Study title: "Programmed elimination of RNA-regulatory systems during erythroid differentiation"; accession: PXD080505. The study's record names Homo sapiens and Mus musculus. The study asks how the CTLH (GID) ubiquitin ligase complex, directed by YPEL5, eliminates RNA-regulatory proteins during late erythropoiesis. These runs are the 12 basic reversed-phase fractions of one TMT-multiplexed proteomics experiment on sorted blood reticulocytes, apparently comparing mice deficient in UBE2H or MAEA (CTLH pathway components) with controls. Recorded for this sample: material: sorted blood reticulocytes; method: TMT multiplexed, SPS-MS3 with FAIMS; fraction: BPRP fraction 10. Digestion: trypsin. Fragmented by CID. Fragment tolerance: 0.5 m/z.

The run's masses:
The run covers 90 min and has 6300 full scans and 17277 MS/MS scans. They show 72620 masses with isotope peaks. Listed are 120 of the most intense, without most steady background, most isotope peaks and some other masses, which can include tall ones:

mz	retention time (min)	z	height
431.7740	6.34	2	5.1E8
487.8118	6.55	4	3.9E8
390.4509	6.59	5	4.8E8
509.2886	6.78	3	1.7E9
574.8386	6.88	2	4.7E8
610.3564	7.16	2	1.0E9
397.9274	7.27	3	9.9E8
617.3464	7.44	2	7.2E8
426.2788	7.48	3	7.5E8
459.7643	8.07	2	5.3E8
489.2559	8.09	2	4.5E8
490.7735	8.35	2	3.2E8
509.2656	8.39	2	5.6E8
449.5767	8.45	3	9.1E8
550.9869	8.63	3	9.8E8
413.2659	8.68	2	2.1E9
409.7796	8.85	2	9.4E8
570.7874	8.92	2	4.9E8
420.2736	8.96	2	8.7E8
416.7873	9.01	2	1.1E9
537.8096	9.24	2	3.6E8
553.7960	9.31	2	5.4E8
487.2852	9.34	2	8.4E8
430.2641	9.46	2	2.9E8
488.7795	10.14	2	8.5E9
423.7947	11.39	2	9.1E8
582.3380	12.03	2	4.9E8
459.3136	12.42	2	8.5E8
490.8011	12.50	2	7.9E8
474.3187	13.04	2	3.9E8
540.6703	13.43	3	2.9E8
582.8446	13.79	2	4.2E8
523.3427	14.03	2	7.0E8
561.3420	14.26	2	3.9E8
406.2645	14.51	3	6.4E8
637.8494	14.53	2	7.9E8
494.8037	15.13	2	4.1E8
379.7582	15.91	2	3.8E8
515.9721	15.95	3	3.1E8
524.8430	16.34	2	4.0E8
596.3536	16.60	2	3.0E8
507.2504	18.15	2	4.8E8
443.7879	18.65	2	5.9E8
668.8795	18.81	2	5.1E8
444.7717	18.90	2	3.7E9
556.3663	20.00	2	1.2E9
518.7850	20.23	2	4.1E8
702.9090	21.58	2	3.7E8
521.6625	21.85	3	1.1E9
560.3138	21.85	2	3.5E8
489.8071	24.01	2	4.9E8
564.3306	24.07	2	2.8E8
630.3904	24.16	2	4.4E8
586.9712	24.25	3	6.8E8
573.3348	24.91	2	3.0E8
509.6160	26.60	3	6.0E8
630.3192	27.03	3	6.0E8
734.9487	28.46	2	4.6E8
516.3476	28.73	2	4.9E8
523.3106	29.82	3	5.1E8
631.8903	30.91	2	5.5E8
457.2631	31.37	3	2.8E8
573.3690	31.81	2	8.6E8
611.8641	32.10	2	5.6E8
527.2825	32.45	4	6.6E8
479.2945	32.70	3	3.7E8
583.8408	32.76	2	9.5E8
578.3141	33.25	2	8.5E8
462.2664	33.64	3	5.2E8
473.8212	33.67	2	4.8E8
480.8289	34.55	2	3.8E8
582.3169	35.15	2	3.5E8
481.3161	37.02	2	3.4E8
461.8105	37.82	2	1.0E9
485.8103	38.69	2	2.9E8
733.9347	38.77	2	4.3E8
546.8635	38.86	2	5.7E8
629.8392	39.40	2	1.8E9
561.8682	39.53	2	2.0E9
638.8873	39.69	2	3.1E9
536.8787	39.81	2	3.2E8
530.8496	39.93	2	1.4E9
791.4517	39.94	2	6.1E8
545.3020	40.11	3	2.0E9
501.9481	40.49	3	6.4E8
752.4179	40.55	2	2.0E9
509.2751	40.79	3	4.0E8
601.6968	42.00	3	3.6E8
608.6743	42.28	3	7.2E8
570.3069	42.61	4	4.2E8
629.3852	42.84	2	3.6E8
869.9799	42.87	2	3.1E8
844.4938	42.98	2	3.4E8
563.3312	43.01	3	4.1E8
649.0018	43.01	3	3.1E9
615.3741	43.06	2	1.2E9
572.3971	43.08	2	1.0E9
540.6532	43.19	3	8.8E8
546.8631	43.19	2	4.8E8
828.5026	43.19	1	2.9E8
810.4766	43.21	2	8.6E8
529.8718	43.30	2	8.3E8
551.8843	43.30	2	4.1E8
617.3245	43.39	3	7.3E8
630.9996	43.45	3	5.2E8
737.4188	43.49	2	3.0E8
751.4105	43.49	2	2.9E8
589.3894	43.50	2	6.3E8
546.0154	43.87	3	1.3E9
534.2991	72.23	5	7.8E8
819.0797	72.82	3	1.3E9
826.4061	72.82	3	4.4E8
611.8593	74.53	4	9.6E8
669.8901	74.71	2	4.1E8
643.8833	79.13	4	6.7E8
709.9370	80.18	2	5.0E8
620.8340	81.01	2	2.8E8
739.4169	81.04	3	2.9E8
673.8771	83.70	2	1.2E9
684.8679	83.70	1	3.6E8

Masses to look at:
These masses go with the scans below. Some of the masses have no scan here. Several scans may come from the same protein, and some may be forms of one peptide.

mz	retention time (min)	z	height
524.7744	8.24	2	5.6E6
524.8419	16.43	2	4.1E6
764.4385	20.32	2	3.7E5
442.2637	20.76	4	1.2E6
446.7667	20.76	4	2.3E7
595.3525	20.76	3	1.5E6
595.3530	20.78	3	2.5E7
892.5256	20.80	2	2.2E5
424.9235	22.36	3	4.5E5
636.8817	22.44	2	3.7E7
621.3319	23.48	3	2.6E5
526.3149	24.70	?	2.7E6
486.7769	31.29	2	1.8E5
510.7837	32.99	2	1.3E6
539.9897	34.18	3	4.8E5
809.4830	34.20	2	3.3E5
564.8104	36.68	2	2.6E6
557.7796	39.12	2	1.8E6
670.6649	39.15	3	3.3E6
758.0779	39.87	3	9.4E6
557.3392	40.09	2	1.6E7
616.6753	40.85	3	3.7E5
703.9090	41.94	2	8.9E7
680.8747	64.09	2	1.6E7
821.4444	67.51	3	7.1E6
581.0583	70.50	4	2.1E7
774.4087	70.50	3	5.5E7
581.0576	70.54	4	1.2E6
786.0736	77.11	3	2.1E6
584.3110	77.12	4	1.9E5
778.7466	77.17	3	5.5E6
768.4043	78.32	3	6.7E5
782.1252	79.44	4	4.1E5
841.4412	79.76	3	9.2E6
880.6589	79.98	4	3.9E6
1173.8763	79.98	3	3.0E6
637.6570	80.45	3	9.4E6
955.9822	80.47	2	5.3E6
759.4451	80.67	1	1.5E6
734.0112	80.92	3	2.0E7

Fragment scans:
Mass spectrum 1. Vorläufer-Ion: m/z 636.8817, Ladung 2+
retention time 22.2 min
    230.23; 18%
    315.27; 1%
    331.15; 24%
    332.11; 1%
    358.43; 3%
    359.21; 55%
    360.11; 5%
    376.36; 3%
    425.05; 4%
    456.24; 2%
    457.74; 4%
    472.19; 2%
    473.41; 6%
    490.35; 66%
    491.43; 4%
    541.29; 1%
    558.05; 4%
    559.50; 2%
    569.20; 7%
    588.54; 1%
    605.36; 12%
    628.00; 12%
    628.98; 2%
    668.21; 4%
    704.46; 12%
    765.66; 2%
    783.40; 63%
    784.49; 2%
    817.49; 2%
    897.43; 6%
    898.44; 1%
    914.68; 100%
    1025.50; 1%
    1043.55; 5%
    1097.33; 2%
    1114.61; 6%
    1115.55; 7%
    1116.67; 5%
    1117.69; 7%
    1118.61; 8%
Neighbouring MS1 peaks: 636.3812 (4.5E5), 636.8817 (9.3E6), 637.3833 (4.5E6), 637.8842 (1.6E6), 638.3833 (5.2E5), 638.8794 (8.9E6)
Top hit: [TMT6plex]-EPIVDNK[TMT6plex], 0.99
Matched peaks: 331.15 -> a1 | 359.21 -> b1 | 360.11 -> b1 13C | 376.36 -> y1 | 456.24 -> b2 | 457.74 -> y6 2+ | 473.41 -> y2-NH3 | 490.35 -> y2 | 491.43 -> y2 13C | 569.20 -> b3 | 605.36 -> y3 | 628.00 -> parent-H2O 2+ | 704.46 -> y4 | 783.40 -> b5 | 784.49 -> b5 13C | 914.68 -> y6

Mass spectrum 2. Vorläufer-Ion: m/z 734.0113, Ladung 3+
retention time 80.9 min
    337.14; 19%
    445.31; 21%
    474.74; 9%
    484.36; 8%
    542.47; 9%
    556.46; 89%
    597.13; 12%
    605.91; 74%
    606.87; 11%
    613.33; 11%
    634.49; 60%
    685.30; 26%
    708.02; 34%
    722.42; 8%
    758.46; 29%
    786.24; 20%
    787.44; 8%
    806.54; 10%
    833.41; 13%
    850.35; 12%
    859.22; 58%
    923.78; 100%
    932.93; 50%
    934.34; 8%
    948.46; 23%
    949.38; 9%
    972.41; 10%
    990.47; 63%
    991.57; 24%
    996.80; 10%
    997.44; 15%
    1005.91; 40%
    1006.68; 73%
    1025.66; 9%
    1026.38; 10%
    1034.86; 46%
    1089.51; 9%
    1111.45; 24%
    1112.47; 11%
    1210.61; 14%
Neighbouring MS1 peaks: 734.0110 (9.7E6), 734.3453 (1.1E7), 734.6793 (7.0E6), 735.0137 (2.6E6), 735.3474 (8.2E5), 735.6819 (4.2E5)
Top hit: [TMT6plex]-SQPAGYDYVGFTNSFFGN, 0.99
Matched peaks: 337.14 -> y3 | 445.31 -> b2 | 474.74 -> b7 2+ | 484.36 -> y4 | 556.46 -> b8 2+ | 605.91 -> b9 2+ | 613.33 -> b4 | 634.49 -> b10 2+ | 685.30 -> y6 | 708.02 -> b11 2+ | 758.46 -> b12 2+ | 786.24 -> y7 | 787.44 -> y7 13C | 806.54 -> b13-H2O 2+ | 833.41 -> b6 | 859.22 -> b14 2+ | 932.93 -> b15 2+ | 948.46 -> b7 | 949.38 -> b7 13C | 972.41 -> y9-H2O | 990.47 -> y9 | 991.57 -> y9 13C | 1005.91 -> b16 2+ | 1025.66 -> b17-H2O 2+ | 1034.86 -> b17 2+ | 1089.51 -> y10 | 1111.45 -> b8 | 1112.47 -> b8 13C | 1210.61 -> b9

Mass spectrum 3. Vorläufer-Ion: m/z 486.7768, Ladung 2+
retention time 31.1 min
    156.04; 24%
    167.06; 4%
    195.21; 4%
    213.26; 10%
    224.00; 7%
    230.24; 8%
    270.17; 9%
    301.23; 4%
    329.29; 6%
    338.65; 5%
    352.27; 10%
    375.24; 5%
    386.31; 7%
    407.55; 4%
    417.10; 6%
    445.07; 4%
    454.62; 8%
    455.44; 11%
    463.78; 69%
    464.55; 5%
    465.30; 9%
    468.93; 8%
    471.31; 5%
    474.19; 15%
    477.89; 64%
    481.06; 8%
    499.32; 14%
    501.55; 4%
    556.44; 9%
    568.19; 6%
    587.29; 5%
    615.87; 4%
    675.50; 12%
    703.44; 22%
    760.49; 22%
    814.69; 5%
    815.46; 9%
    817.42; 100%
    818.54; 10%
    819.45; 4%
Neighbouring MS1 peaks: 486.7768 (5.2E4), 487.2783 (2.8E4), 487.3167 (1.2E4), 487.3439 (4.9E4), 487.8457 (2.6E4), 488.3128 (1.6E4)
Top hit: [TMT6plex]-GVIGFGGH, 0.99
Matched peaks: 156.04 -> y1 | 213.26 -> y2 | 270.17 -> y3 | 386.31 -> b2 | 417.10 -> y4 | 471.31 -> a3 | 474.19 -> y5 | 477.89 -> parent-H2O 2+ | 499.32 -> b3 | 556.44 -> b4 | 587.29 -> y6 | 703.44 -> b5 | 760.49 -> b6 | 817.42 -> b7 | 818.54 -> b7 13C

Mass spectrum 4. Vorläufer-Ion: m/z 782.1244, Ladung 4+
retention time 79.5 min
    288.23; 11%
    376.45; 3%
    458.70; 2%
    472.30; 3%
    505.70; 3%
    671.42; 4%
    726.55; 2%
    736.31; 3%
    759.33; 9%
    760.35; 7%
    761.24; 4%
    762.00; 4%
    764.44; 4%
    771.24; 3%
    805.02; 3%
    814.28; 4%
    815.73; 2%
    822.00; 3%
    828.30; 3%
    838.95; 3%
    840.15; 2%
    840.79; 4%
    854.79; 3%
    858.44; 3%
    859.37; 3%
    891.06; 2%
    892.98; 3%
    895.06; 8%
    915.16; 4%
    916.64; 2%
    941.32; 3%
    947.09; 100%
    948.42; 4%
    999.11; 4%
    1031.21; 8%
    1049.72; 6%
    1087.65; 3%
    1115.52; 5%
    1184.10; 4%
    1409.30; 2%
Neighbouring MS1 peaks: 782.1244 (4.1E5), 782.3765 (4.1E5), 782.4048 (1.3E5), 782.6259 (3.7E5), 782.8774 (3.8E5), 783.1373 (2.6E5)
Top hit: [TMT6plex]-QNQVDTLTDMAAHFEEIGHPDSGDIR, 0.99
Matched peaks: 288.23 -> y2 | 472.30 -> b2 | 671.42 -> a4 | 736.31 -> y13 2+ | 759.33 -> y7 | 805.02 -> y14 2+ | 814.28 -> b5 | 947.09 -> b24 3+ | 999.11 -> y18 2+ | 1115.52 -> b18 2+ | 1184.10 -> b19 2+

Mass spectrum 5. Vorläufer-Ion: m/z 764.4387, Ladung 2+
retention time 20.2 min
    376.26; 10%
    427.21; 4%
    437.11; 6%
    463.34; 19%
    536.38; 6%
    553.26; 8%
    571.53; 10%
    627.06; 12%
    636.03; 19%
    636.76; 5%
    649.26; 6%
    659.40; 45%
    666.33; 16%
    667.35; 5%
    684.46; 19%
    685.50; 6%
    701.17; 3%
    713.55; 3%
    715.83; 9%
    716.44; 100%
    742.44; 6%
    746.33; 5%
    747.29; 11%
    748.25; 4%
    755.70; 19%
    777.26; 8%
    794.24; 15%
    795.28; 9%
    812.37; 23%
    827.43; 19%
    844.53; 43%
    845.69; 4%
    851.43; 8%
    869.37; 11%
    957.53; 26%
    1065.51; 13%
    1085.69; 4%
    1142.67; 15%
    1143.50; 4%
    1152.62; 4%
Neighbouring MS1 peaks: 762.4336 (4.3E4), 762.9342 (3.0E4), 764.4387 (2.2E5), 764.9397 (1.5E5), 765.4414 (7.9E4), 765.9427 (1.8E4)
Top hit: GTVQGQLQGPVSK[TMT6plex], 0.99
Matched peaks: 376.26 -> y1 | 463.34 -> y2 | 553.26 -> b6-H2O | 627.06 -> y10-H2O 2+ | 636.03 -> y10 2+ | 659.40 -> y4 | 666.33 -> b7-H2O | 684.46 -> b7 | 716.44 -> y5 | 755.70 -> parent-H2O 2+ | 812.37 -> b8 | 827.43 -> y6-NH3 | 844.53 -> y6 | 845.69 -> y6 13C | 851.43 -> b9-H2O | 869.37 -> b9 | 957.53 -> y7 | 1065.51 -> b11 | 1085.69 -> y8 | 1142.67 -> y9 | 1143.50 -> y9 13C | 1152.62 -> b12

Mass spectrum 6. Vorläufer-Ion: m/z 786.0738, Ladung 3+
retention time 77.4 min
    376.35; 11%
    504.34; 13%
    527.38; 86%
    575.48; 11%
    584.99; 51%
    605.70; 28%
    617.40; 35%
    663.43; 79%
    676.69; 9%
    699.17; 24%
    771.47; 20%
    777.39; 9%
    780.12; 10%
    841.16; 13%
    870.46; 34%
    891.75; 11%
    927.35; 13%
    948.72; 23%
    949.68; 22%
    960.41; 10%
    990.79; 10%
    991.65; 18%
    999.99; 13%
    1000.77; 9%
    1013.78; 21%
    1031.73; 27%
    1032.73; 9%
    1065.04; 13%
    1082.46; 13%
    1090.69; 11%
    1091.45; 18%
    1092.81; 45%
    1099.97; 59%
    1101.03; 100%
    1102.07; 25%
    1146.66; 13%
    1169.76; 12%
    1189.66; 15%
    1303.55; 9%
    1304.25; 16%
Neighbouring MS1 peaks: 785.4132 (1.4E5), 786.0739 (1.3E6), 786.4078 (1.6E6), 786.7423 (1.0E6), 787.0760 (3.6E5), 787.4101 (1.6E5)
Top hit: [TMT6plex]-TENTGVELDDVWELQK[TMT6plex] with a sodium ion in place of a proton (+21.982 Da) (unlocalised), 0.90
Matched peaks: 376.35 -> y1 | 504.34 -> y2 | 605.70 -> b9 2+ | 617.40 -> y3 | 663.43 -> b10 2+ | 699.17 -> y9 2+ | 780.12 -> parent-H2O 3+ | 870.46 -> b13 2+ | 927.35 -> b14 2+ | 960.41 -> b7 | 990.79 -> b15 2+ | 1013.78 -> y15 2+ | 1031.73 -> y6 | 1032.73 -> y6 13C | 1146.66 -> y7

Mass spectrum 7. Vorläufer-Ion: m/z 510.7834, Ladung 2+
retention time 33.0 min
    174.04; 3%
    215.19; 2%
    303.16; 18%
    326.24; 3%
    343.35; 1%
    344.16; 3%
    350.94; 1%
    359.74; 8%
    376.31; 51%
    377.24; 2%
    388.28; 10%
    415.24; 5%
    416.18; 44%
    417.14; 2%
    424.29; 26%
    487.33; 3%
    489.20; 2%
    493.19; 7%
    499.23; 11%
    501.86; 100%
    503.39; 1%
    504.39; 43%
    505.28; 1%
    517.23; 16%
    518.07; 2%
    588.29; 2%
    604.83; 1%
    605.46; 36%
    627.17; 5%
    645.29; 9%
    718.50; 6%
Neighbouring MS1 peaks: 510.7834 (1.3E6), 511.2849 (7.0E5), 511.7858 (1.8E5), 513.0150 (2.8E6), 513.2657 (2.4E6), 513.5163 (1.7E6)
Top hit: [Acetyl]-MELSAAK[TMT6plex], 0.98
Matched peaks: 174.04 -> b1 | 303.16 -> b2 | 359.74 -> y5 2+ | 376.31 -> y1 | 377.24 -> y1 13C | 388.28 -> a3 | 415.24 -> y6-H2O 2+ | 416.18 -> b3 | 417.14 -> b3 13C | 424.29 -> y6 2+ | 501.86 -> parent-H2O 2+ | 588.29 -> y4-NH3 | 605.46 -> y4 | 627.17 -> b6-H2O | 645.29 -> b6 | 718.50 -> y5

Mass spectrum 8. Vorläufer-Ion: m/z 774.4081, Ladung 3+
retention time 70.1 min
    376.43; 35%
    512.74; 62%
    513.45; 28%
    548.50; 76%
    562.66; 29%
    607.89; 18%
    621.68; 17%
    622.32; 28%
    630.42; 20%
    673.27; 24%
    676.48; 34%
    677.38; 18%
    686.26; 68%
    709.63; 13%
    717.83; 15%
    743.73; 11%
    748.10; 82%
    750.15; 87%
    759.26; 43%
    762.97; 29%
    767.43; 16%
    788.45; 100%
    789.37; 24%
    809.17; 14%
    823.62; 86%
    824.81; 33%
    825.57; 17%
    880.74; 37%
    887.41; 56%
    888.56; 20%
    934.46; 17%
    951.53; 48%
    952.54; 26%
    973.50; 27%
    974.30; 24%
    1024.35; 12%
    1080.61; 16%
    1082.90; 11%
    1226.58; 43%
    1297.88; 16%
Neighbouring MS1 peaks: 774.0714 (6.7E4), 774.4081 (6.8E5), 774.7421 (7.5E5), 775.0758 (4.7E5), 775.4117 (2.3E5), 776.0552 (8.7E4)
Top hit: [TMT6plex]-SQLDDVHAFQQFNWK[TMT6plex], 0.99
Matched peaks: 376.43 -> y1 | 512.74 -> b7 2+ | 548.50 -> b8 2+ | 621.68 -> b9 2+ | 673.27 -> b4 | 676.48 -> y3 | 677.38 -> y3 13C | 686.26 -> b10 2+ | 717.83 -> y9 2+ | 750.15 -> b11 2+ | 767.43 -> y10 2+ | 788.45 -> b5 | 789.37 -> b5 13C | 823.62 -> y4 or b12 2+ | 880.74 -> b13 2+ | 887.41 -> b6 | 888.56 -> b6 13C | 934.46 -> y5-NH3 | 951.53 -> y5 | 952.54 -> y5 13C | 973.50 -> b14 2+ | 1024.35 -> b7 | 1226.58 -> y7 | 1297.88 -> y8

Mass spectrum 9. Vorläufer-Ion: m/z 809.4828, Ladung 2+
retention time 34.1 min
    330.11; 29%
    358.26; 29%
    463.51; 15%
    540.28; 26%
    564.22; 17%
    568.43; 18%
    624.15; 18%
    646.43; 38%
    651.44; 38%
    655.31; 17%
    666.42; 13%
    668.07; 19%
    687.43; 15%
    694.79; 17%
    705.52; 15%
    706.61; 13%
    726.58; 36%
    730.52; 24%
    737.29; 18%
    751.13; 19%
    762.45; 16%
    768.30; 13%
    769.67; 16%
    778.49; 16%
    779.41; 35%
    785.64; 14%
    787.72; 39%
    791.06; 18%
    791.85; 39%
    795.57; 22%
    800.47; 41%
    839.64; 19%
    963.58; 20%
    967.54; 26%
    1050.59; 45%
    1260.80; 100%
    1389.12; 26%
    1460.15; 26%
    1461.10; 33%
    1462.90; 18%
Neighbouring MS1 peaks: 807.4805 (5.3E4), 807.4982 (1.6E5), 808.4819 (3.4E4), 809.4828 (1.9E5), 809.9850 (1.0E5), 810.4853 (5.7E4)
Top hit: [TMT6plex]-GAPISAIQSTSK[TMT6plex], 0.99
Matched peaks: 358.26 -> b2 | 463.51 -> y2 | 568.43 -> b4 | 651.44 -> y4 | 655.31 -> b5 | 666.42 -> y11 2+ | 726.58 -> b6 | 762.45 -> y5-NH3 | 779.41 -> y5 | 800.47 -> parent-H2O 2+ | 839.64 -> b7 | 963.58 -> y7 | 967.54 -> b8 | 1050.59 -> y8 | 1260.80 -> y10

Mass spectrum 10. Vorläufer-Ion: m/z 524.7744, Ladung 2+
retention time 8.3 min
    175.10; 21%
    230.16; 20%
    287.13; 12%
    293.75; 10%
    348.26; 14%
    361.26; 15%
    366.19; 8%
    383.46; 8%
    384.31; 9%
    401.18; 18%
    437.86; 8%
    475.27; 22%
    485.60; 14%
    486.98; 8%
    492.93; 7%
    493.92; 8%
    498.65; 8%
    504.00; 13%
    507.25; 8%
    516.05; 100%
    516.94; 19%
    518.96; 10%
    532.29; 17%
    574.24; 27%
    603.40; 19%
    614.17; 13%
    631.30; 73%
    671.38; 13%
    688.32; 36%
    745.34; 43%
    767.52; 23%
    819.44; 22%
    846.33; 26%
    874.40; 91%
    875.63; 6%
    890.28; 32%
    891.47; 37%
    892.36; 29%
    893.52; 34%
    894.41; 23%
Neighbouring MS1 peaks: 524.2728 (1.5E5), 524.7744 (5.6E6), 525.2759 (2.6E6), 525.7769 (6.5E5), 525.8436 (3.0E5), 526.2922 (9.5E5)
Top hit: [TMT6plex]-MNGVNER, 0.99
Matched peaks: 175.10 -> y1 | 287.13 -> y2-NH3 | 361.26 -> b1 | 401.18 -> y3-NH3 | 475.27 -> b2 | 516.05 -> parent-H2O 2+ | 532.29 -> b3 | 574.24 -> y5 | 631.30 -> b4 | 688.32 -> y6 | 745.34 -> b5 | 874.40 -> b6

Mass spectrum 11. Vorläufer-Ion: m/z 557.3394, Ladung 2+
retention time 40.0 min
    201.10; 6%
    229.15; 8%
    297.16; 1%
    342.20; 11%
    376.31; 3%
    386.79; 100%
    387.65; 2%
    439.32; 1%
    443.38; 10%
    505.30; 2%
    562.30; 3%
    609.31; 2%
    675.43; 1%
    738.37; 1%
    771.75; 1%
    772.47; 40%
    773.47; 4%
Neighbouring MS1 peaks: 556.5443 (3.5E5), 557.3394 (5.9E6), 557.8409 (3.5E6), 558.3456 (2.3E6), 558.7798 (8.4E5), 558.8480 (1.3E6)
Top hit: DIIPLGEK[TMT6plex], 0.99
Matched peaks: 201.10 -> a2 | 229.15 -> b2 | 342.20 -> b3 | 376.31 -> y1 | 386.79 -> y5 2+ | 439.32 -> b4 | 443.38 -> y6 2+ | 505.30 -> y2 | 562.30 -> y3 | 609.31 -> b6 | 675.43 -> y4 | 738.37 -> b7 | 772.47 -> y5 | 773.47 -> y5 13C

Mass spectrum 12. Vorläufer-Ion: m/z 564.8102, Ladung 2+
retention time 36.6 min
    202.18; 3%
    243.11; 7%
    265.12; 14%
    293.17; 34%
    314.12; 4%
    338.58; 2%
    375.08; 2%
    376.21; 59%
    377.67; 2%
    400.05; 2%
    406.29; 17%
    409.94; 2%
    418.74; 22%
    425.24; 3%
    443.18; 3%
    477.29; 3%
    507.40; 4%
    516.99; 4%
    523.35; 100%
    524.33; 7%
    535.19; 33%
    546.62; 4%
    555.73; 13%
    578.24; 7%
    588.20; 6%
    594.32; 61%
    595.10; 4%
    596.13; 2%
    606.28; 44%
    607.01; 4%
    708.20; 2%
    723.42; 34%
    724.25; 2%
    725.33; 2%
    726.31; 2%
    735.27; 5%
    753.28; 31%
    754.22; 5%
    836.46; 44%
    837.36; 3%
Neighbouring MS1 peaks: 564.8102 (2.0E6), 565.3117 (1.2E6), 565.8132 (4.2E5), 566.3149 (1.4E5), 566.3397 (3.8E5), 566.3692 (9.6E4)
Top hit: YELEAFK[TMT6plex], 0.99
Matched peaks: 265.12 -> a2 | 293.17 -> b2 | 376.21 -> y1 | 406.29 -> b3 | 418.74 -> y5 2+ | 523.35 -> y2 | 524.33 -> y2 13C | 535.19 -> b4 | 555.73 -> parent-H2O 2+ | 578.24 -> a5 | 588.20 -> b5-H2O | 594.32 -> y3 | 606.28 -> b5 | 723.42 -> y4 | 724.25 -> y4 13C | 725.33 -> a6 | 735.27 -> b6-H2O | 753.28 -> b6 | 754.22 -> b6 13C | 836.46 -> y5 | 837.36 -> y5 13C

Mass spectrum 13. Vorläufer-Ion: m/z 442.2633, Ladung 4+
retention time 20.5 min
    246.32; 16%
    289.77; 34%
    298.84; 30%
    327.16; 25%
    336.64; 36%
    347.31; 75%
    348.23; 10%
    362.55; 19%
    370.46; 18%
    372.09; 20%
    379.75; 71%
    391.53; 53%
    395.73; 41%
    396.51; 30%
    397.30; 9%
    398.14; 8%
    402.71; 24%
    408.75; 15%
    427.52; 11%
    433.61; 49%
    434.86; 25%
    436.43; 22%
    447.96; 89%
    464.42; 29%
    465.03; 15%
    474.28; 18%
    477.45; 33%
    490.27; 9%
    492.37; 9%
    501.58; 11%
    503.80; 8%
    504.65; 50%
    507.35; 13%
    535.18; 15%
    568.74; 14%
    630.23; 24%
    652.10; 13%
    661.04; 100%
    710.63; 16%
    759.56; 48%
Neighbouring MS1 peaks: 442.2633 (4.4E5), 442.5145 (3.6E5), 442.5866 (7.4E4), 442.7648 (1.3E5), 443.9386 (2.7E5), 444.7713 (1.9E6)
Top hit: [TMT6plex]-K[TMT6plex]HGLLES[Dehydrated]DVTAR, 0.45 / [TMT6plex]-K[TMT6plex]HGLLESD[Dehydrated]VTAR, 0.45
The fragments leave the site open.
Matched peaks for the first candidate: 246.32 -> y2 | 347.31 -> y3 | 379.75 -> b6 3+ or y7 2+ | 391.53 -> b3 2+ | 447.96 -> b4 2+ | 474.28 -> b9 3+ | 504.65 -> b5 2+ | 630.23 -> y6 | 652.10 -> b8-H2O 2+ | 661.04 -> b8 2+ | 710.63 -> b9 2+ | 759.56 -> y7

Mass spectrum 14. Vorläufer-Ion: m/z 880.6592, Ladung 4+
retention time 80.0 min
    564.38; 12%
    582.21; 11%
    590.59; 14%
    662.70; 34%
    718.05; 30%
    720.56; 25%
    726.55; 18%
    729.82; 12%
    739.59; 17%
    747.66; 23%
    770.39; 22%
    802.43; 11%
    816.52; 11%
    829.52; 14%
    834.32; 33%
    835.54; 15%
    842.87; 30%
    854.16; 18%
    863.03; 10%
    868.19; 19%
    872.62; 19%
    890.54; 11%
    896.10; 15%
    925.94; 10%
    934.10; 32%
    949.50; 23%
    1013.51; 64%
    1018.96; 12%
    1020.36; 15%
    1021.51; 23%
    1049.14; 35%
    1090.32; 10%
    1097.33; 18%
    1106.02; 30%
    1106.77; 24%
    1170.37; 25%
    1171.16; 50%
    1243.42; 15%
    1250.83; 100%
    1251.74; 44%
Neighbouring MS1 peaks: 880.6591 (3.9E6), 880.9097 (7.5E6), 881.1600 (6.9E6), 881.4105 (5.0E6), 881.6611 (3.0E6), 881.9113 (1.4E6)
Top hit: [TMT6plex]-ASAFNNWC[Carbamidomethyl]ENAEEDLSEPVHC[Carbamidomethyl]VSLNEIR, 0.90
Matched peaks: 564.38 -> y9 2+ | 662.70 -> y11 2+ | 720.56 -> b5 | 770.39 -> y13 2+ | 834.32 -> b6 or y21 3+ | 934.10 -> y23 3+ or b14 2+ | 1013.51 -> y17 2+ | 1020.36 -> b7 | 1049.14 -> y18 2+ | 1106.02 -> y19 2+ | 1250.83 -> y21 2+

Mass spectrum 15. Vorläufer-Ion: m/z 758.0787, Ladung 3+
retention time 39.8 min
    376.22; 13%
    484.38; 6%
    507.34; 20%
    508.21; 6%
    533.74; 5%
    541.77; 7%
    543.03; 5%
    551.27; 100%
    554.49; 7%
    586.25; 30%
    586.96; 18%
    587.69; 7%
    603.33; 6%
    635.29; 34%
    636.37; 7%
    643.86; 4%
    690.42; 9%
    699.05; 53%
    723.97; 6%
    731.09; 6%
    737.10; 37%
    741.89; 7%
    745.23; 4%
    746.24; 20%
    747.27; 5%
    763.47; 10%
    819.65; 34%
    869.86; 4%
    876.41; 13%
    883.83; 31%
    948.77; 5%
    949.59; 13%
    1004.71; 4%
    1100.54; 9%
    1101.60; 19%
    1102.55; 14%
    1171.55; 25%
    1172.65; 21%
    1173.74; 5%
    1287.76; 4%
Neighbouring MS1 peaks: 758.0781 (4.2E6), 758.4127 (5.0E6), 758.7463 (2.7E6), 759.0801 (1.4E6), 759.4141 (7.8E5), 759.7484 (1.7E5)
Top hit: [TMT6plex]-LM[Oxidation]ISHSADAPQIQQMK[TMT6plex], 0.99
Matched peaks: 376.22 -> y1 | 507.34 -> y2 | 508.21 -> y2 13C | 541.77 -> b8-H2O 2+ | 551.27 -> b8 2+ or y7 2+ | 586.25 -> b9 2+ | 586.96 -> y8 2+ | 603.33 -> b3 | 635.29 -> y3 | 636.37 -> y3 13C | 690.42 -> b4 | 699.05 -> b11 2+ | 746.24 -> b12-H2O 2+ or y4-NH3 | 763.47 -> y4 | 819.65 -> b13 2+ | 876.41 -> y5 | 883.83 -> b14 2+ | 1100.54 -> b8 | 1101.60 -> y7 | 1102.55 -> y7 13C | 1171.55 -> b9 | 1287.76 -> y9

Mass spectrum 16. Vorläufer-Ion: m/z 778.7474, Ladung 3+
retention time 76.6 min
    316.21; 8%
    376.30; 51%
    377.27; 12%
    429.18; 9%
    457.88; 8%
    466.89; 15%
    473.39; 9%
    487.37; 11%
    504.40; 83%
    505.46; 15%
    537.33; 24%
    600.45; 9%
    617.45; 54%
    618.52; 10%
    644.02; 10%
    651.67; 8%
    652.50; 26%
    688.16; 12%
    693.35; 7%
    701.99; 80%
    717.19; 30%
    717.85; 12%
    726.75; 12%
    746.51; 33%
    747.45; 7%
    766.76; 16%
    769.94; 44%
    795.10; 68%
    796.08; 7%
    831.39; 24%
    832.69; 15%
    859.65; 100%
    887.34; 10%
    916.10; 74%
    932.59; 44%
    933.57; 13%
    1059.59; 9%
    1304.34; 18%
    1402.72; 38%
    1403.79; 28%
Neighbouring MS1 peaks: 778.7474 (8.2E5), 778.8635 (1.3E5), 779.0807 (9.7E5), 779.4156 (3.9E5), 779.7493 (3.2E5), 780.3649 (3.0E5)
Against scan 6, the neutral mass is about 21.98 Da lighter. The peaks in common include scan 6's y1, y2 and y3. Shifted by that mass, divided by the ion's charge: scan 6's b10 2+ to 652.50, b13 2+ to 859.65, b14 2+ to 916.10, y9 2+ to 688.16.
Top hit: [TMT6plex]-TENTGVELDDVWELQK[TMT6plex], 0.90
Matched peaks: 376.30 -> y1 | 377.27 -> y1 13C | 457.88 -> y5-H2O 2+ | 466.89 -> y5 2+ | 487.37 -> y2-NH3 | 504.40 -> y2 | 505.46 -> y2 13C | 537.33 -> b8 2+ | 600.45 -> y3-NH3 | 617.45 -> y3 | 618.52 -> y3 13C | 652.50 -> b10 2+ | 688.16 -> y9 2+ | 701.99 -> b11 2+ | 746.51 -> y4 | 747.45 -> y4 13C | 795.10 -> b12 2+ | 831.39 -> b6 | 859.65 -> b13 2+ | 916.10 -> b14 2+ | 932.59 -> y5 | 933.57 -> y5 13C | 1402.72 -> b11 | 1403.79 -> b11 13C

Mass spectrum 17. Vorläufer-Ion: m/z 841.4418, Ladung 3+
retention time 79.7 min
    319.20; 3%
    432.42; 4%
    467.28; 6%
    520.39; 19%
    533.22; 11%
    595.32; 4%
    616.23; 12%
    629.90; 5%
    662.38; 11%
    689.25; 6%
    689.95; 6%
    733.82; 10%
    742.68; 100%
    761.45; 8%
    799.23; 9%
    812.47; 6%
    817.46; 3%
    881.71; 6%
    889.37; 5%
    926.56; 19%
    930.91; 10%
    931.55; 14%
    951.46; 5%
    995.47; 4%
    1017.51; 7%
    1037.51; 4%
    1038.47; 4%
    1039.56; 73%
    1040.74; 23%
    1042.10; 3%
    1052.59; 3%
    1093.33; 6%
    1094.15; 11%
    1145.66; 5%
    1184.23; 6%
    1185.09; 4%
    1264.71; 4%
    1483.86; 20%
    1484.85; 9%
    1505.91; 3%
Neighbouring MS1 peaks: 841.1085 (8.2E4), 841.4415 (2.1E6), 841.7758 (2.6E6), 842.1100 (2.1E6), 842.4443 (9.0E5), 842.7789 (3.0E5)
Top hit: [TMT6plex]-QEEPVNIPQLQQQVETLYH, 0.99
Matched peaks: 319.20 -> y2 | 432.42 -> y3 | 520.39 -> b7 2+ | 533.22 -> y4 | 616.23 -> b3 | 629.90 -> y10 2+ | 662.38 -> y5 | 733.82 -> y12-NH3 2+ or y12-H2O 2+ | 742.68 -> y12 2+ | 761.45 -> y6 | 799.23 -> y13 2+ | 812.47 -> b5 | 817.46 -> b12 2+ | 881.71 -> b13 2+ | 889.37 -> y7 | 926.56 -> b6 | 930.91 -> b14 2+ | 995.47 -> b15 2+ | 1017.51 -> y8 | 1039.56 -> b7 | 1040.74 -> b7 13C | 1145.66 -> y9 | 1184.23 -> b18 2+ | 1264.71 -> b9 | 1483.86 -> y12 | 1484.85 -> y12 13C | 1505.91 -> b11

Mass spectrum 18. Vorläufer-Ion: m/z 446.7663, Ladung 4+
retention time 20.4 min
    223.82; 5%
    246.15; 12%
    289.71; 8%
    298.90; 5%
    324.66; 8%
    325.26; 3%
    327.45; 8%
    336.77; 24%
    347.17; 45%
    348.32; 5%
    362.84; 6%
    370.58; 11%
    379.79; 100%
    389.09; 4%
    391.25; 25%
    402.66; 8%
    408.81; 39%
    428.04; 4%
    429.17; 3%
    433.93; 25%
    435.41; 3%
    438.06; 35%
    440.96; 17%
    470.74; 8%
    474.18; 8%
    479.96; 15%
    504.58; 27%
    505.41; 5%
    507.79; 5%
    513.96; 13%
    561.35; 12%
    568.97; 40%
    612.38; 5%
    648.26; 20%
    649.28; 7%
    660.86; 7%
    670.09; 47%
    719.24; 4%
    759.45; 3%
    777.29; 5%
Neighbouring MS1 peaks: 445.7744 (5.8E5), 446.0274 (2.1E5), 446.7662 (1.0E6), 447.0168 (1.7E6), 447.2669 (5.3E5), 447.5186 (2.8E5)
Top hit: [TMT6plex]-K[TMT6plex]HGLLESDVTAR, 0.99
Matched peaks: 223.82 -> y4 2+ | 246.15 -> y2 | 324.66 -> y6 2+ | 347.17 -> y3 | 362.84 -> b2 2+ | 379.79 -> b6 3+ | 389.09 -> y7 2+ | 391.25 -> b3 2+ | 408.81 -> b7 3+ | 479.96 -> b9 3+ | 504.58 -> b5 2+ | 513.96 -> b10 3+ | 561.35 -> y5 | 568.97 -> b6 2+ | 612.38 -> b7 2+ | 648.26 -> y6 | 649.28 -> y6 13C | 670.09 -> b8 2+ | 777.29 -> y7

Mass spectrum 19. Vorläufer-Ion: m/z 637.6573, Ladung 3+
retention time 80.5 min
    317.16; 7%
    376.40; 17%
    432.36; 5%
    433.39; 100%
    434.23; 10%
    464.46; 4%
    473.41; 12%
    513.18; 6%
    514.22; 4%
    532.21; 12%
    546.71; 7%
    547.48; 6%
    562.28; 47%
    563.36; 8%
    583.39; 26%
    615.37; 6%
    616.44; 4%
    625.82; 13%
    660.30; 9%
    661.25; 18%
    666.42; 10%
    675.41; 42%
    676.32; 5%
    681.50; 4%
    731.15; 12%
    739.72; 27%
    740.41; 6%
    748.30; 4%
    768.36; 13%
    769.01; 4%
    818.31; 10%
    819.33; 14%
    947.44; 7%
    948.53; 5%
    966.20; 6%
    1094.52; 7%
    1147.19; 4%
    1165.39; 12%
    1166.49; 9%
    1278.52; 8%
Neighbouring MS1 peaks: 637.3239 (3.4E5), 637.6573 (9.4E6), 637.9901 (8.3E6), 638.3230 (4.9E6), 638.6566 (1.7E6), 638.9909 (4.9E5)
Top hit: TSDDIESAFQALAEGK[TMT6plex], 0.99
Matched peaks: 317.16 -> y4 2+ | 376.40 -> y1 | 433.39 -> y2 | 434.23 -> y2 13C | 473.41 -> y7 2+ | 532.21 -> b5 | 546.71 -> y8 2+ | 562.28 -> y3 | 563.36 -> y3 13C | 583.39 -> b11 2+ | 615.37 -> y4-H2O | 625.82 -> y10 2+ | 661.25 -> b6 | 666.42 -> b13-H2O 2+ | 675.41 -> b13 2+ | 681.50 -> y11-H2O 2+ | 739.72 -> b14 2+ | 748.30 -> b7 | 768.36 -> b15 2+ | 819.33 -> b8 | 966.20 -> b9 | 1094.52 -> b10 | 1165.39 -> b11 | 1166.49 -> b11 13C | 1278.52 -> b12

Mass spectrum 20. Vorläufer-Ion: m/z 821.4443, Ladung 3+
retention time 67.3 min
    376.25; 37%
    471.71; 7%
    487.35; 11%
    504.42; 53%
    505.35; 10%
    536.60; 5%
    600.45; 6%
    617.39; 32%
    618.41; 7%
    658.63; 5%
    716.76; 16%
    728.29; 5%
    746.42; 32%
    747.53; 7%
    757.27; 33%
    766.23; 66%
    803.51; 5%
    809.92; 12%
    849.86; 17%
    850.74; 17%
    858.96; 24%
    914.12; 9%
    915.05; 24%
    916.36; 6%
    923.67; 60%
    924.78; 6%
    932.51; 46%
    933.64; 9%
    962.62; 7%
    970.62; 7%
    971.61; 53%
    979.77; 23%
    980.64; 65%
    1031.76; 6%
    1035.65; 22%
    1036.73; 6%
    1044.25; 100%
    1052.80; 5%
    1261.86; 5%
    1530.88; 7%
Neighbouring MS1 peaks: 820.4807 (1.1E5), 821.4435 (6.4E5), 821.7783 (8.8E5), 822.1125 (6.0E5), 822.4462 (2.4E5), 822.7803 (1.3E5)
Compared with scan 16, the neutral mass is about 128.09 Da heavier. The peaks in common include that scan's y1, y2, y3, y4 and y5. Moved by the same mass, divided by the ion's charge: scan 16's b10 2+ to 716.76 (b11 2+ here), b11 to 1530.88 (b12 here), b11 2+ to 766.23 (b12 2+ here), b12 2+ to 858.96 (b13 2+ here), b13 2+ to 923.67 (b14 2+ here).
Top hit: K[TMT6plex]TENTGVELDDVWELQK[TMT6plex], 0.55 / [TMT6plex]-KTENTGVELDDVWELQK[TMT6plex], 0.45
The fragments leave the site open.
Matched peaks for the first candidate: 376.25 -> y1 | 487.35 -> y2-NH3 | 504.42 -> y2 | 505.35 -> y2 13C | 600.45 -> y3-NH3 | 617.39 -> y3 | 618.41 -> y3 13C | 716.76 -> b11 2+ | 746.42 -> y4 | 747.53 -> y4 13C | 766.23 -> b12 2+ | 803.51 -> b5 | 849.86 -> b13-H2O 2+ | 850.74 -> b13-NH3 2+ | 858.96 -> b13 2+ | 923.67 -> b14 2+ | 932.51 -> y5 | 933.64 -> y5 13C | 979.77 -> b15 2+ | 1031.76 -> y6 | 1044.25 -> b16 2+ | 1530.88 -> b12

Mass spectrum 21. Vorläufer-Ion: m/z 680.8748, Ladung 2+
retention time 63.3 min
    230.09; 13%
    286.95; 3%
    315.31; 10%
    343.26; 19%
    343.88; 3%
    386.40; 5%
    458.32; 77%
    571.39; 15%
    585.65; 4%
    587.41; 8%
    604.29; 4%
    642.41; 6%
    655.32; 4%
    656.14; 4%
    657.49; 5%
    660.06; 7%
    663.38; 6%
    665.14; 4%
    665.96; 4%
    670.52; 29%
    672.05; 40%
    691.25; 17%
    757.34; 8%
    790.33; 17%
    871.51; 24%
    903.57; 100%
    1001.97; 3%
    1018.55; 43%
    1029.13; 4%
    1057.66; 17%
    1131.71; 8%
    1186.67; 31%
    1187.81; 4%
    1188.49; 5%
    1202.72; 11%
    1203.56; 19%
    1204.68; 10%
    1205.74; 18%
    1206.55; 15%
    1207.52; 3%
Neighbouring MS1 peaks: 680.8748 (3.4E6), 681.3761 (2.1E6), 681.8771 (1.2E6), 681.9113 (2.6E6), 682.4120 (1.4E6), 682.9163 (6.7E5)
Top hit: [TMT6plex]-LDLVSNWER, 0.99
Matched peaks: 315.31 -> a1 | 343.26 -> b1 | 458.32 -> b2 | 571.39 -> b3 | 587.41 -> y4-NH3 | 604.29 -> y4 | 642.41 -> a4 | 670.52 -> b4 | 672.05 -> parent-H2O 2+ | 691.25 -> y5 | 757.34 -> b5 | 790.33 -> y6 | 871.51 -> b6 | 903.57 -> y7 | 1018.55 -> y8 | 1057.66 -> b7 | 1186.67 -> b8 | 1187.81 -> b8 13C

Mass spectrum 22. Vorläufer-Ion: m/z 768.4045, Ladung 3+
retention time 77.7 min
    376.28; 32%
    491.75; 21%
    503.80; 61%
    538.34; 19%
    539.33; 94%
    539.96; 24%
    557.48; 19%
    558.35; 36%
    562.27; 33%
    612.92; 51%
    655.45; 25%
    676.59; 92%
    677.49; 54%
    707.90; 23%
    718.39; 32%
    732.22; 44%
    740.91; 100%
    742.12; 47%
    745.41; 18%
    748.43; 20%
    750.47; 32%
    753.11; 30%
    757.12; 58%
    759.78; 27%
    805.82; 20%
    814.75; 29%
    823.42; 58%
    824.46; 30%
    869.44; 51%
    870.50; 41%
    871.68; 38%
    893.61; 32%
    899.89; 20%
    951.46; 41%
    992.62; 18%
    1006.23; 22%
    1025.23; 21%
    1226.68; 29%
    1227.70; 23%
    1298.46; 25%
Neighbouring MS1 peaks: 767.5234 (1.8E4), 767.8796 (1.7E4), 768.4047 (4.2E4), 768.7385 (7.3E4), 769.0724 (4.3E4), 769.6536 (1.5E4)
Relative to scan 8, the neutral mass is about 18.01 Da lighter. The peaks in common include that scan's y1, y5 and y7. Moved by the same mass, divided by the ion's charge: that scan's b4 to 655.45, b6 to 869.44, b7 2+ to 503.80, b8 2+ to 539.33, b9 2+ to 612.92.
Top hit: [TMT6plex]-SQLD[Dehydrated]DVHAFQQFNWK[TMT6plex], 0.65 / [TMT6plex]-S[Dehydrated]QLDDVHAFQQFNWK[TMT6plex], 0.20 / [TMT6plex]-SQLDD[Dehydrated]VHAFQQFNWK[TMT6plex], 0.05
The fragments leave the site open.
Matched peaks for the first candidate: 376.28 -> y1 | 503.80 -> b7 2+ | 539.33 -> b8 2+ | 558.35 -> b3 | 562.27 -> y2 | 612.92 -> b9 2+ | 655.45 -> b4 | 676.59 -> y3 or b10 2+ | 740.91 -> b11 2+ | 805.82 -> b12-H2O 2+ or b12-NH3 2+ | 814.75 -> b12 2+ | 823.42 -> y4 | 824.46 -> y4 13C | 869.44 -> b6 | 951.46 -> y5 | 1226.68 -> y7 | 1227.70 -> y7 13C

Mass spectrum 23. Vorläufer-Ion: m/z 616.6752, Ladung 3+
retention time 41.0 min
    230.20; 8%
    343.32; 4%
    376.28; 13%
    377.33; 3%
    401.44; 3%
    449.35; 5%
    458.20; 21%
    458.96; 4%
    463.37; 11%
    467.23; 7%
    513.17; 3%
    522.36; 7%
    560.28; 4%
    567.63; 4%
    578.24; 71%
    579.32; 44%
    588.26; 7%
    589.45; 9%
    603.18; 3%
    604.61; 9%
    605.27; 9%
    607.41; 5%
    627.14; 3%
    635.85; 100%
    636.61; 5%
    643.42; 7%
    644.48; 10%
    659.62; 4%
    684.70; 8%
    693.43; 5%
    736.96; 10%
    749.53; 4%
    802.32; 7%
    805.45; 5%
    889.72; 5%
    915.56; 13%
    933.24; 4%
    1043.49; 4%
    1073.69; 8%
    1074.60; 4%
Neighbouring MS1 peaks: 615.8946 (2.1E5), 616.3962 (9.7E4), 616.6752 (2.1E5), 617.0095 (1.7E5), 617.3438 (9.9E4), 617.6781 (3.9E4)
Top hit: [TMT6plex]-EIDNTLQNIN[Deamidated]SK[TMT6plex], 0.99
Matched peaks: 376.28 -> y1 | 377.33 -> y1 13C | 449.35 -> b6-H2O 2+ | 458.20 -> b6 2+ | 463.37 -> y2 | 467.23 -> y6 2+ | 522.36 -> b7 2+ | 560.28 -> y3-H2O | 578.24 -> y3 | 635.85 -> b9 2+ | 693.43 -> b10 2+ | 802.32 -> b5 | 805.45 -> y5 | 915.56 -> b6 | 1043.49 -> b7

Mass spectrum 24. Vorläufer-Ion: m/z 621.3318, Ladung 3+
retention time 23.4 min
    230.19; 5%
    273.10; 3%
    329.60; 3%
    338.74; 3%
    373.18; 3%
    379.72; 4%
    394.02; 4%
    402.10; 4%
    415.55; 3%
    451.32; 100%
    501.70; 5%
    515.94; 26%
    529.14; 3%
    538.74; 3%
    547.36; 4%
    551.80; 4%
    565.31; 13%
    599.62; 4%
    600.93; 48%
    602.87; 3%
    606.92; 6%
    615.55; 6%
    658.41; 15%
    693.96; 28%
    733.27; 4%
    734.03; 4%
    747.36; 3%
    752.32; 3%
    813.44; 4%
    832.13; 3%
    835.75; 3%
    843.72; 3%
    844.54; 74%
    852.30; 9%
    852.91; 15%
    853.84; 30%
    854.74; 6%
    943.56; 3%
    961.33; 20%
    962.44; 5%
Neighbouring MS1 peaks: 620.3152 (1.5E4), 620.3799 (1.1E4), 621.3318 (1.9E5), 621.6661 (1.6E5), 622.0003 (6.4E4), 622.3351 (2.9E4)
Top hit: [TMT6plex]-AK[TMT6plex]QDEVN[Deamidated]AAWDR, 0.95
Matched peaks: 451.32 -> b4 2+ | 515.94 -> b5 2+ | 529.14 -> y4-H2O | 538.74 -> y9 2+ | 547.36 -> y4 | 565.31 -> b6 2+ | 602.87 -> y10 2+ | 658.41 -> b2 or b8 2+ | 693.96 -> b9 2+ | 733.27 -> y6 | 844.54 -> b11 2+ | 961.33 -> y8 | 962.44 -> y8 13C

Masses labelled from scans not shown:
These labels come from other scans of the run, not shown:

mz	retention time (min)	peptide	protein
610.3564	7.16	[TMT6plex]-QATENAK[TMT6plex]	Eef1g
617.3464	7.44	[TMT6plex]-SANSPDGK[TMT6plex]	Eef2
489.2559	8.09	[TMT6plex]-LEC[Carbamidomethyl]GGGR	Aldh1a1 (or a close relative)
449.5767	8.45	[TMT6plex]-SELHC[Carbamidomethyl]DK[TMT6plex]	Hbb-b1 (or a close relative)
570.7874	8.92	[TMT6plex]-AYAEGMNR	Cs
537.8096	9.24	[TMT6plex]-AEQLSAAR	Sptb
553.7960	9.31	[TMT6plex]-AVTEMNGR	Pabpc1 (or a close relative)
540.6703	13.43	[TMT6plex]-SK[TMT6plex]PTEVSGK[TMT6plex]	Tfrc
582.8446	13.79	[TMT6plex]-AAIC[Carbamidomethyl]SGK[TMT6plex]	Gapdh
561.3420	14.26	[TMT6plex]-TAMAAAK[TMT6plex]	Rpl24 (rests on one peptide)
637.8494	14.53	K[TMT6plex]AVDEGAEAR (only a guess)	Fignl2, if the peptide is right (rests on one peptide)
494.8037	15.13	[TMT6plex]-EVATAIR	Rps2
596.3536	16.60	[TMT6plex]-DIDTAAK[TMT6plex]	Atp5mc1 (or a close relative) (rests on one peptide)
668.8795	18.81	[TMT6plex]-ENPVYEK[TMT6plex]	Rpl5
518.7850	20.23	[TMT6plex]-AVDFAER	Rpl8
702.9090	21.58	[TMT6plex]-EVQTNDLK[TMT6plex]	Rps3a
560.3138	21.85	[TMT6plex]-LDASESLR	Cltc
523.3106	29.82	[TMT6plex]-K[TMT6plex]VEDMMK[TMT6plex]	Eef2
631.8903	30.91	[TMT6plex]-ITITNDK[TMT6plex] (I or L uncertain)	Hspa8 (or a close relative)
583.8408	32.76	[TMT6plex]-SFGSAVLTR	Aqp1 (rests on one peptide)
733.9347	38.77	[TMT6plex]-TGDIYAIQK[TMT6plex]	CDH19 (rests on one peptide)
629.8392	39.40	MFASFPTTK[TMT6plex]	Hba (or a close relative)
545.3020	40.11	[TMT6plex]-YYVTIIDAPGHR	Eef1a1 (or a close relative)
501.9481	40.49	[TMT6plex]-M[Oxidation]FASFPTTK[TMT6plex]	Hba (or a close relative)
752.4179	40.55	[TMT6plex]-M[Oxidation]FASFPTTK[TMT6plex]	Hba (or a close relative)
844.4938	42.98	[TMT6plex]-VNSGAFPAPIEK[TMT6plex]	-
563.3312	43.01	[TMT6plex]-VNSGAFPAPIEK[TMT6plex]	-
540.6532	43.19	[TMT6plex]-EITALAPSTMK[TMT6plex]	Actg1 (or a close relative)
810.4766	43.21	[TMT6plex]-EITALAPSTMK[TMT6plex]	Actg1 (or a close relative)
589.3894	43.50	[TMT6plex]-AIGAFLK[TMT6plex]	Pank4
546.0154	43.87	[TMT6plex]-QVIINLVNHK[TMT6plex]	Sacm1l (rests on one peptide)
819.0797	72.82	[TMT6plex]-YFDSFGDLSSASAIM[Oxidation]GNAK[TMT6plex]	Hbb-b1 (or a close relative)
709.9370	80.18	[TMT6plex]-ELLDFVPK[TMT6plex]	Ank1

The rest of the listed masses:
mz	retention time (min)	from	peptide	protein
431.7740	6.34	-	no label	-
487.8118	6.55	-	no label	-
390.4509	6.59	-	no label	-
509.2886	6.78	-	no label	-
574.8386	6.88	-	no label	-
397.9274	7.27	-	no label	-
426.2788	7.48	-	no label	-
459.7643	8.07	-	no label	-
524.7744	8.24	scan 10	[TMT6plex]-MNGVNER	Spta1
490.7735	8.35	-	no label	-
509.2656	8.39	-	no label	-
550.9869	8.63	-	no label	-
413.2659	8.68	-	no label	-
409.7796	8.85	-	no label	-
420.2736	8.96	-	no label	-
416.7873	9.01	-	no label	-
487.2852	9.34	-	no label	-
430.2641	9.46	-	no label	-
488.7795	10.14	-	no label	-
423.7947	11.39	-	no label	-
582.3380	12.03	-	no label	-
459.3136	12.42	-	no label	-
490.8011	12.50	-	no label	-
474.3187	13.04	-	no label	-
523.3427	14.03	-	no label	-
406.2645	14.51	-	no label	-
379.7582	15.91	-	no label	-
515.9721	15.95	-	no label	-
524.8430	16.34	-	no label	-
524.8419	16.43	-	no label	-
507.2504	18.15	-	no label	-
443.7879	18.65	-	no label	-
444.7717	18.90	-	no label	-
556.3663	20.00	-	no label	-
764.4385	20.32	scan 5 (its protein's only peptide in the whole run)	GTVQGQLQGPVSK[TMT6plex]	Acyp1 (rests on one peptide)
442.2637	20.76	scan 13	[TMT6plex]-K[TMT6plex]HGLLES[Dehydrated]DVTAR (site uncertain)	Spta1
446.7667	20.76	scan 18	[TMT6plex]-K[TMT6plex]HGLLESDVTAR	Spta1
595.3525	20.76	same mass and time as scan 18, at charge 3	[TMT6plex]-K[TMT6plex]HGLLESDVTAR	Spta1
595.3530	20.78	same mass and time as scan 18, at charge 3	[TMT6plex]-K[TMT6plex]HGLLESDVTAR	Spta1
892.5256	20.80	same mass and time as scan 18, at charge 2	[TMT6plex]-K[TMT6plex]HGLLESDVTAR	Spta1
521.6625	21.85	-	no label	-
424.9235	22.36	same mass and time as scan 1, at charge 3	[TMT6plex]-EPIVDNK[TMT6plex]	Spta1
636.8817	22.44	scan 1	[TMT6plex]-EPIVDNK[TMT6plex]	Spta1
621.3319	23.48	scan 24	[TMT6plex]-AK[TMT6plex]QDEVN[Deamidated]AAWDR	Spta1
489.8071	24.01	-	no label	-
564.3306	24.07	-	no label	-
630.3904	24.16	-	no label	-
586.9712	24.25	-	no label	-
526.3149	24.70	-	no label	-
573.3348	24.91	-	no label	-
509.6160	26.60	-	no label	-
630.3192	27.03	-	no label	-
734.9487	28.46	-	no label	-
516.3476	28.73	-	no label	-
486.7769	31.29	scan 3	[TMT6plex]-GVIGFGGH	Wdr90
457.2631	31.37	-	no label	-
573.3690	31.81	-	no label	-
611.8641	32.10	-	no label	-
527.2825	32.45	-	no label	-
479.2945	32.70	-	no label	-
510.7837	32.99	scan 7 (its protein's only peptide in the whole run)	[Acetyl]-MELSAAK[TMT6plex]	Sh3kbp1 (or a close relative) (rests on one peptide)
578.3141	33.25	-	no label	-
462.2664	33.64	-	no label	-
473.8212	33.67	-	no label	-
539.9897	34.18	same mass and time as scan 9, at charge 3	[TMT6plex]-GAPISAIQSTSK[TMT6plex]	Wdr90
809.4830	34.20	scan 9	[TMT6plex]-GAPISAIQSTSK[TMT6plex]	Wdr90
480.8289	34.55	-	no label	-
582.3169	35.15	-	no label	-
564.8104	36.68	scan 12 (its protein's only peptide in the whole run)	YELEAFK[TMT6plex]	Cdc37 (rests on one peptide)
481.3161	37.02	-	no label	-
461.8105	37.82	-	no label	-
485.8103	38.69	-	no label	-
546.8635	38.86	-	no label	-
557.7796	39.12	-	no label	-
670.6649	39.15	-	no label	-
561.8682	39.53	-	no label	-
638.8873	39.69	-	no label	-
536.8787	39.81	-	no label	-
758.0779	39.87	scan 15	[TMT6plex]-LM[Oxidation]ISHSADAPQIQQMK[TMT6plex]	Spta1
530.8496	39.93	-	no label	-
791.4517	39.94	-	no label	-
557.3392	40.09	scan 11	DIIPLGEK[TMT6plex]	Spta1
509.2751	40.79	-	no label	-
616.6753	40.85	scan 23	[TMT6plex]-EIDNTLQNIN[Deamidated]SK[TMT6plex]	Spta1
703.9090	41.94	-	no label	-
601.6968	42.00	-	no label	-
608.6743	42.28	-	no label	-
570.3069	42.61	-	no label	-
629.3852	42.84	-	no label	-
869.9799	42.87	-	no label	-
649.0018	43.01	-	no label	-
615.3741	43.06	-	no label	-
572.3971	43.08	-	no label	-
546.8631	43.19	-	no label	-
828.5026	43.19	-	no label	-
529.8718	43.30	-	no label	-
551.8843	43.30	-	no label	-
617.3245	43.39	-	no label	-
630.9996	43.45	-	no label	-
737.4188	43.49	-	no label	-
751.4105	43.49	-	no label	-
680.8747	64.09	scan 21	[TMT6plex]-LDLVSNWER	Spta1
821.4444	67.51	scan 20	K[TMT6plex]TENTGVELDDVWELQK[TMT6plex] (site uncertain)	Spta1
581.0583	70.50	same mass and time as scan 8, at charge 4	[TMT6plex]-SQLDDVHAFQQFNWK[TMT6plex]	Spta1
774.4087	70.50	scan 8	[TMT6plex]-SQLDDVHAFQQFNWK[TMT6plex]	Spta1
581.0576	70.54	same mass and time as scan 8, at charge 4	[TMT6plex]-SQLDDVHAFQQFNWK[TMT6plex]	Spta1
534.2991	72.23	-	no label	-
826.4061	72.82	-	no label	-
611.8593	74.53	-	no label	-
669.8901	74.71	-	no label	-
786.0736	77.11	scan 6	[TMT6plex]-TENTGVELDDVWELQK[TMT6plex] and a sodium ion in place of a proton (+21.982 Da), position not fixed by the fragments	Spta1
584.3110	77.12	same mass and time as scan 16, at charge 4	[TMT6plex]-TENTGVELDDVWELQK[TMT6plex]	Spta1
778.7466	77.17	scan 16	[TMT6plex]-TENTGVELDDVWELQK[TMT6plex]	Spta1
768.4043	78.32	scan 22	[TMT6plex]-SQLD[Dehydrated]DVHAFQQFNWK[TMT6plex] (site uncertain)	Spta1
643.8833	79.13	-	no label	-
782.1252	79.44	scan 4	[TMT6plex]-QNQVDTLTDMAAHFEEIGHPDSGDIR	Spta1
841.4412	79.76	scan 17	[TMT6plex]-QEEPVNIPQLQQQVETLYH	Spta1
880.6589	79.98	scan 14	[TMT6plex]-ASAFNNWC[Carbamidomethyl]ENAEEDLSEPVHC[Carbamidomethyl]VSLNEIR	Spta1
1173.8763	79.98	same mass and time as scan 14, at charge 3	[TMT6plex]-ASAFNNWC[Carbamidomethyl]ENAEEDLSEPVHC[Carbamidomethyl]VSLNEIR	Spta1
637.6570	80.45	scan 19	TSDDIESAFQALAEGK[TMT6plex]	Spta1
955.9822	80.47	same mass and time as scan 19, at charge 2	TSDDIESAFQALAEGK[TMT6plex]	Spta1
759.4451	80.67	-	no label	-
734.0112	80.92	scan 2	[TMT6plex]-SQPAGYDYVGFTNSFFGN	Spta1
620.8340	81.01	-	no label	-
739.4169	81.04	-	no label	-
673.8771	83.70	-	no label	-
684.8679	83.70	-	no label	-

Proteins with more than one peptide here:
- Scans 1, 2, 4, 6, 8, 10, 11, 13, 14, 15, 16, 17, 18, 19, 20, 21, 22, 23 and 24: 16 peptides of Spectrin alpha chain, erythrocytic 1 (Spta1, P08032). These scans cover residues 235-246, 328-352, 726-763, 917-923, 1045-1063, 1100-1116, 1229-1236, 1363-1374, 1686-1692, 1918-1932, 2048-2075, 2349-2364 and 2398-2415 of its 2415 residues.
- Scans 3 and 9: 2 peptides of WD repeat-containing protein 90 (Wdr90, Q6ZPG2). These scans cover residues 425-432 and 1694-1705 of its 1874 residues.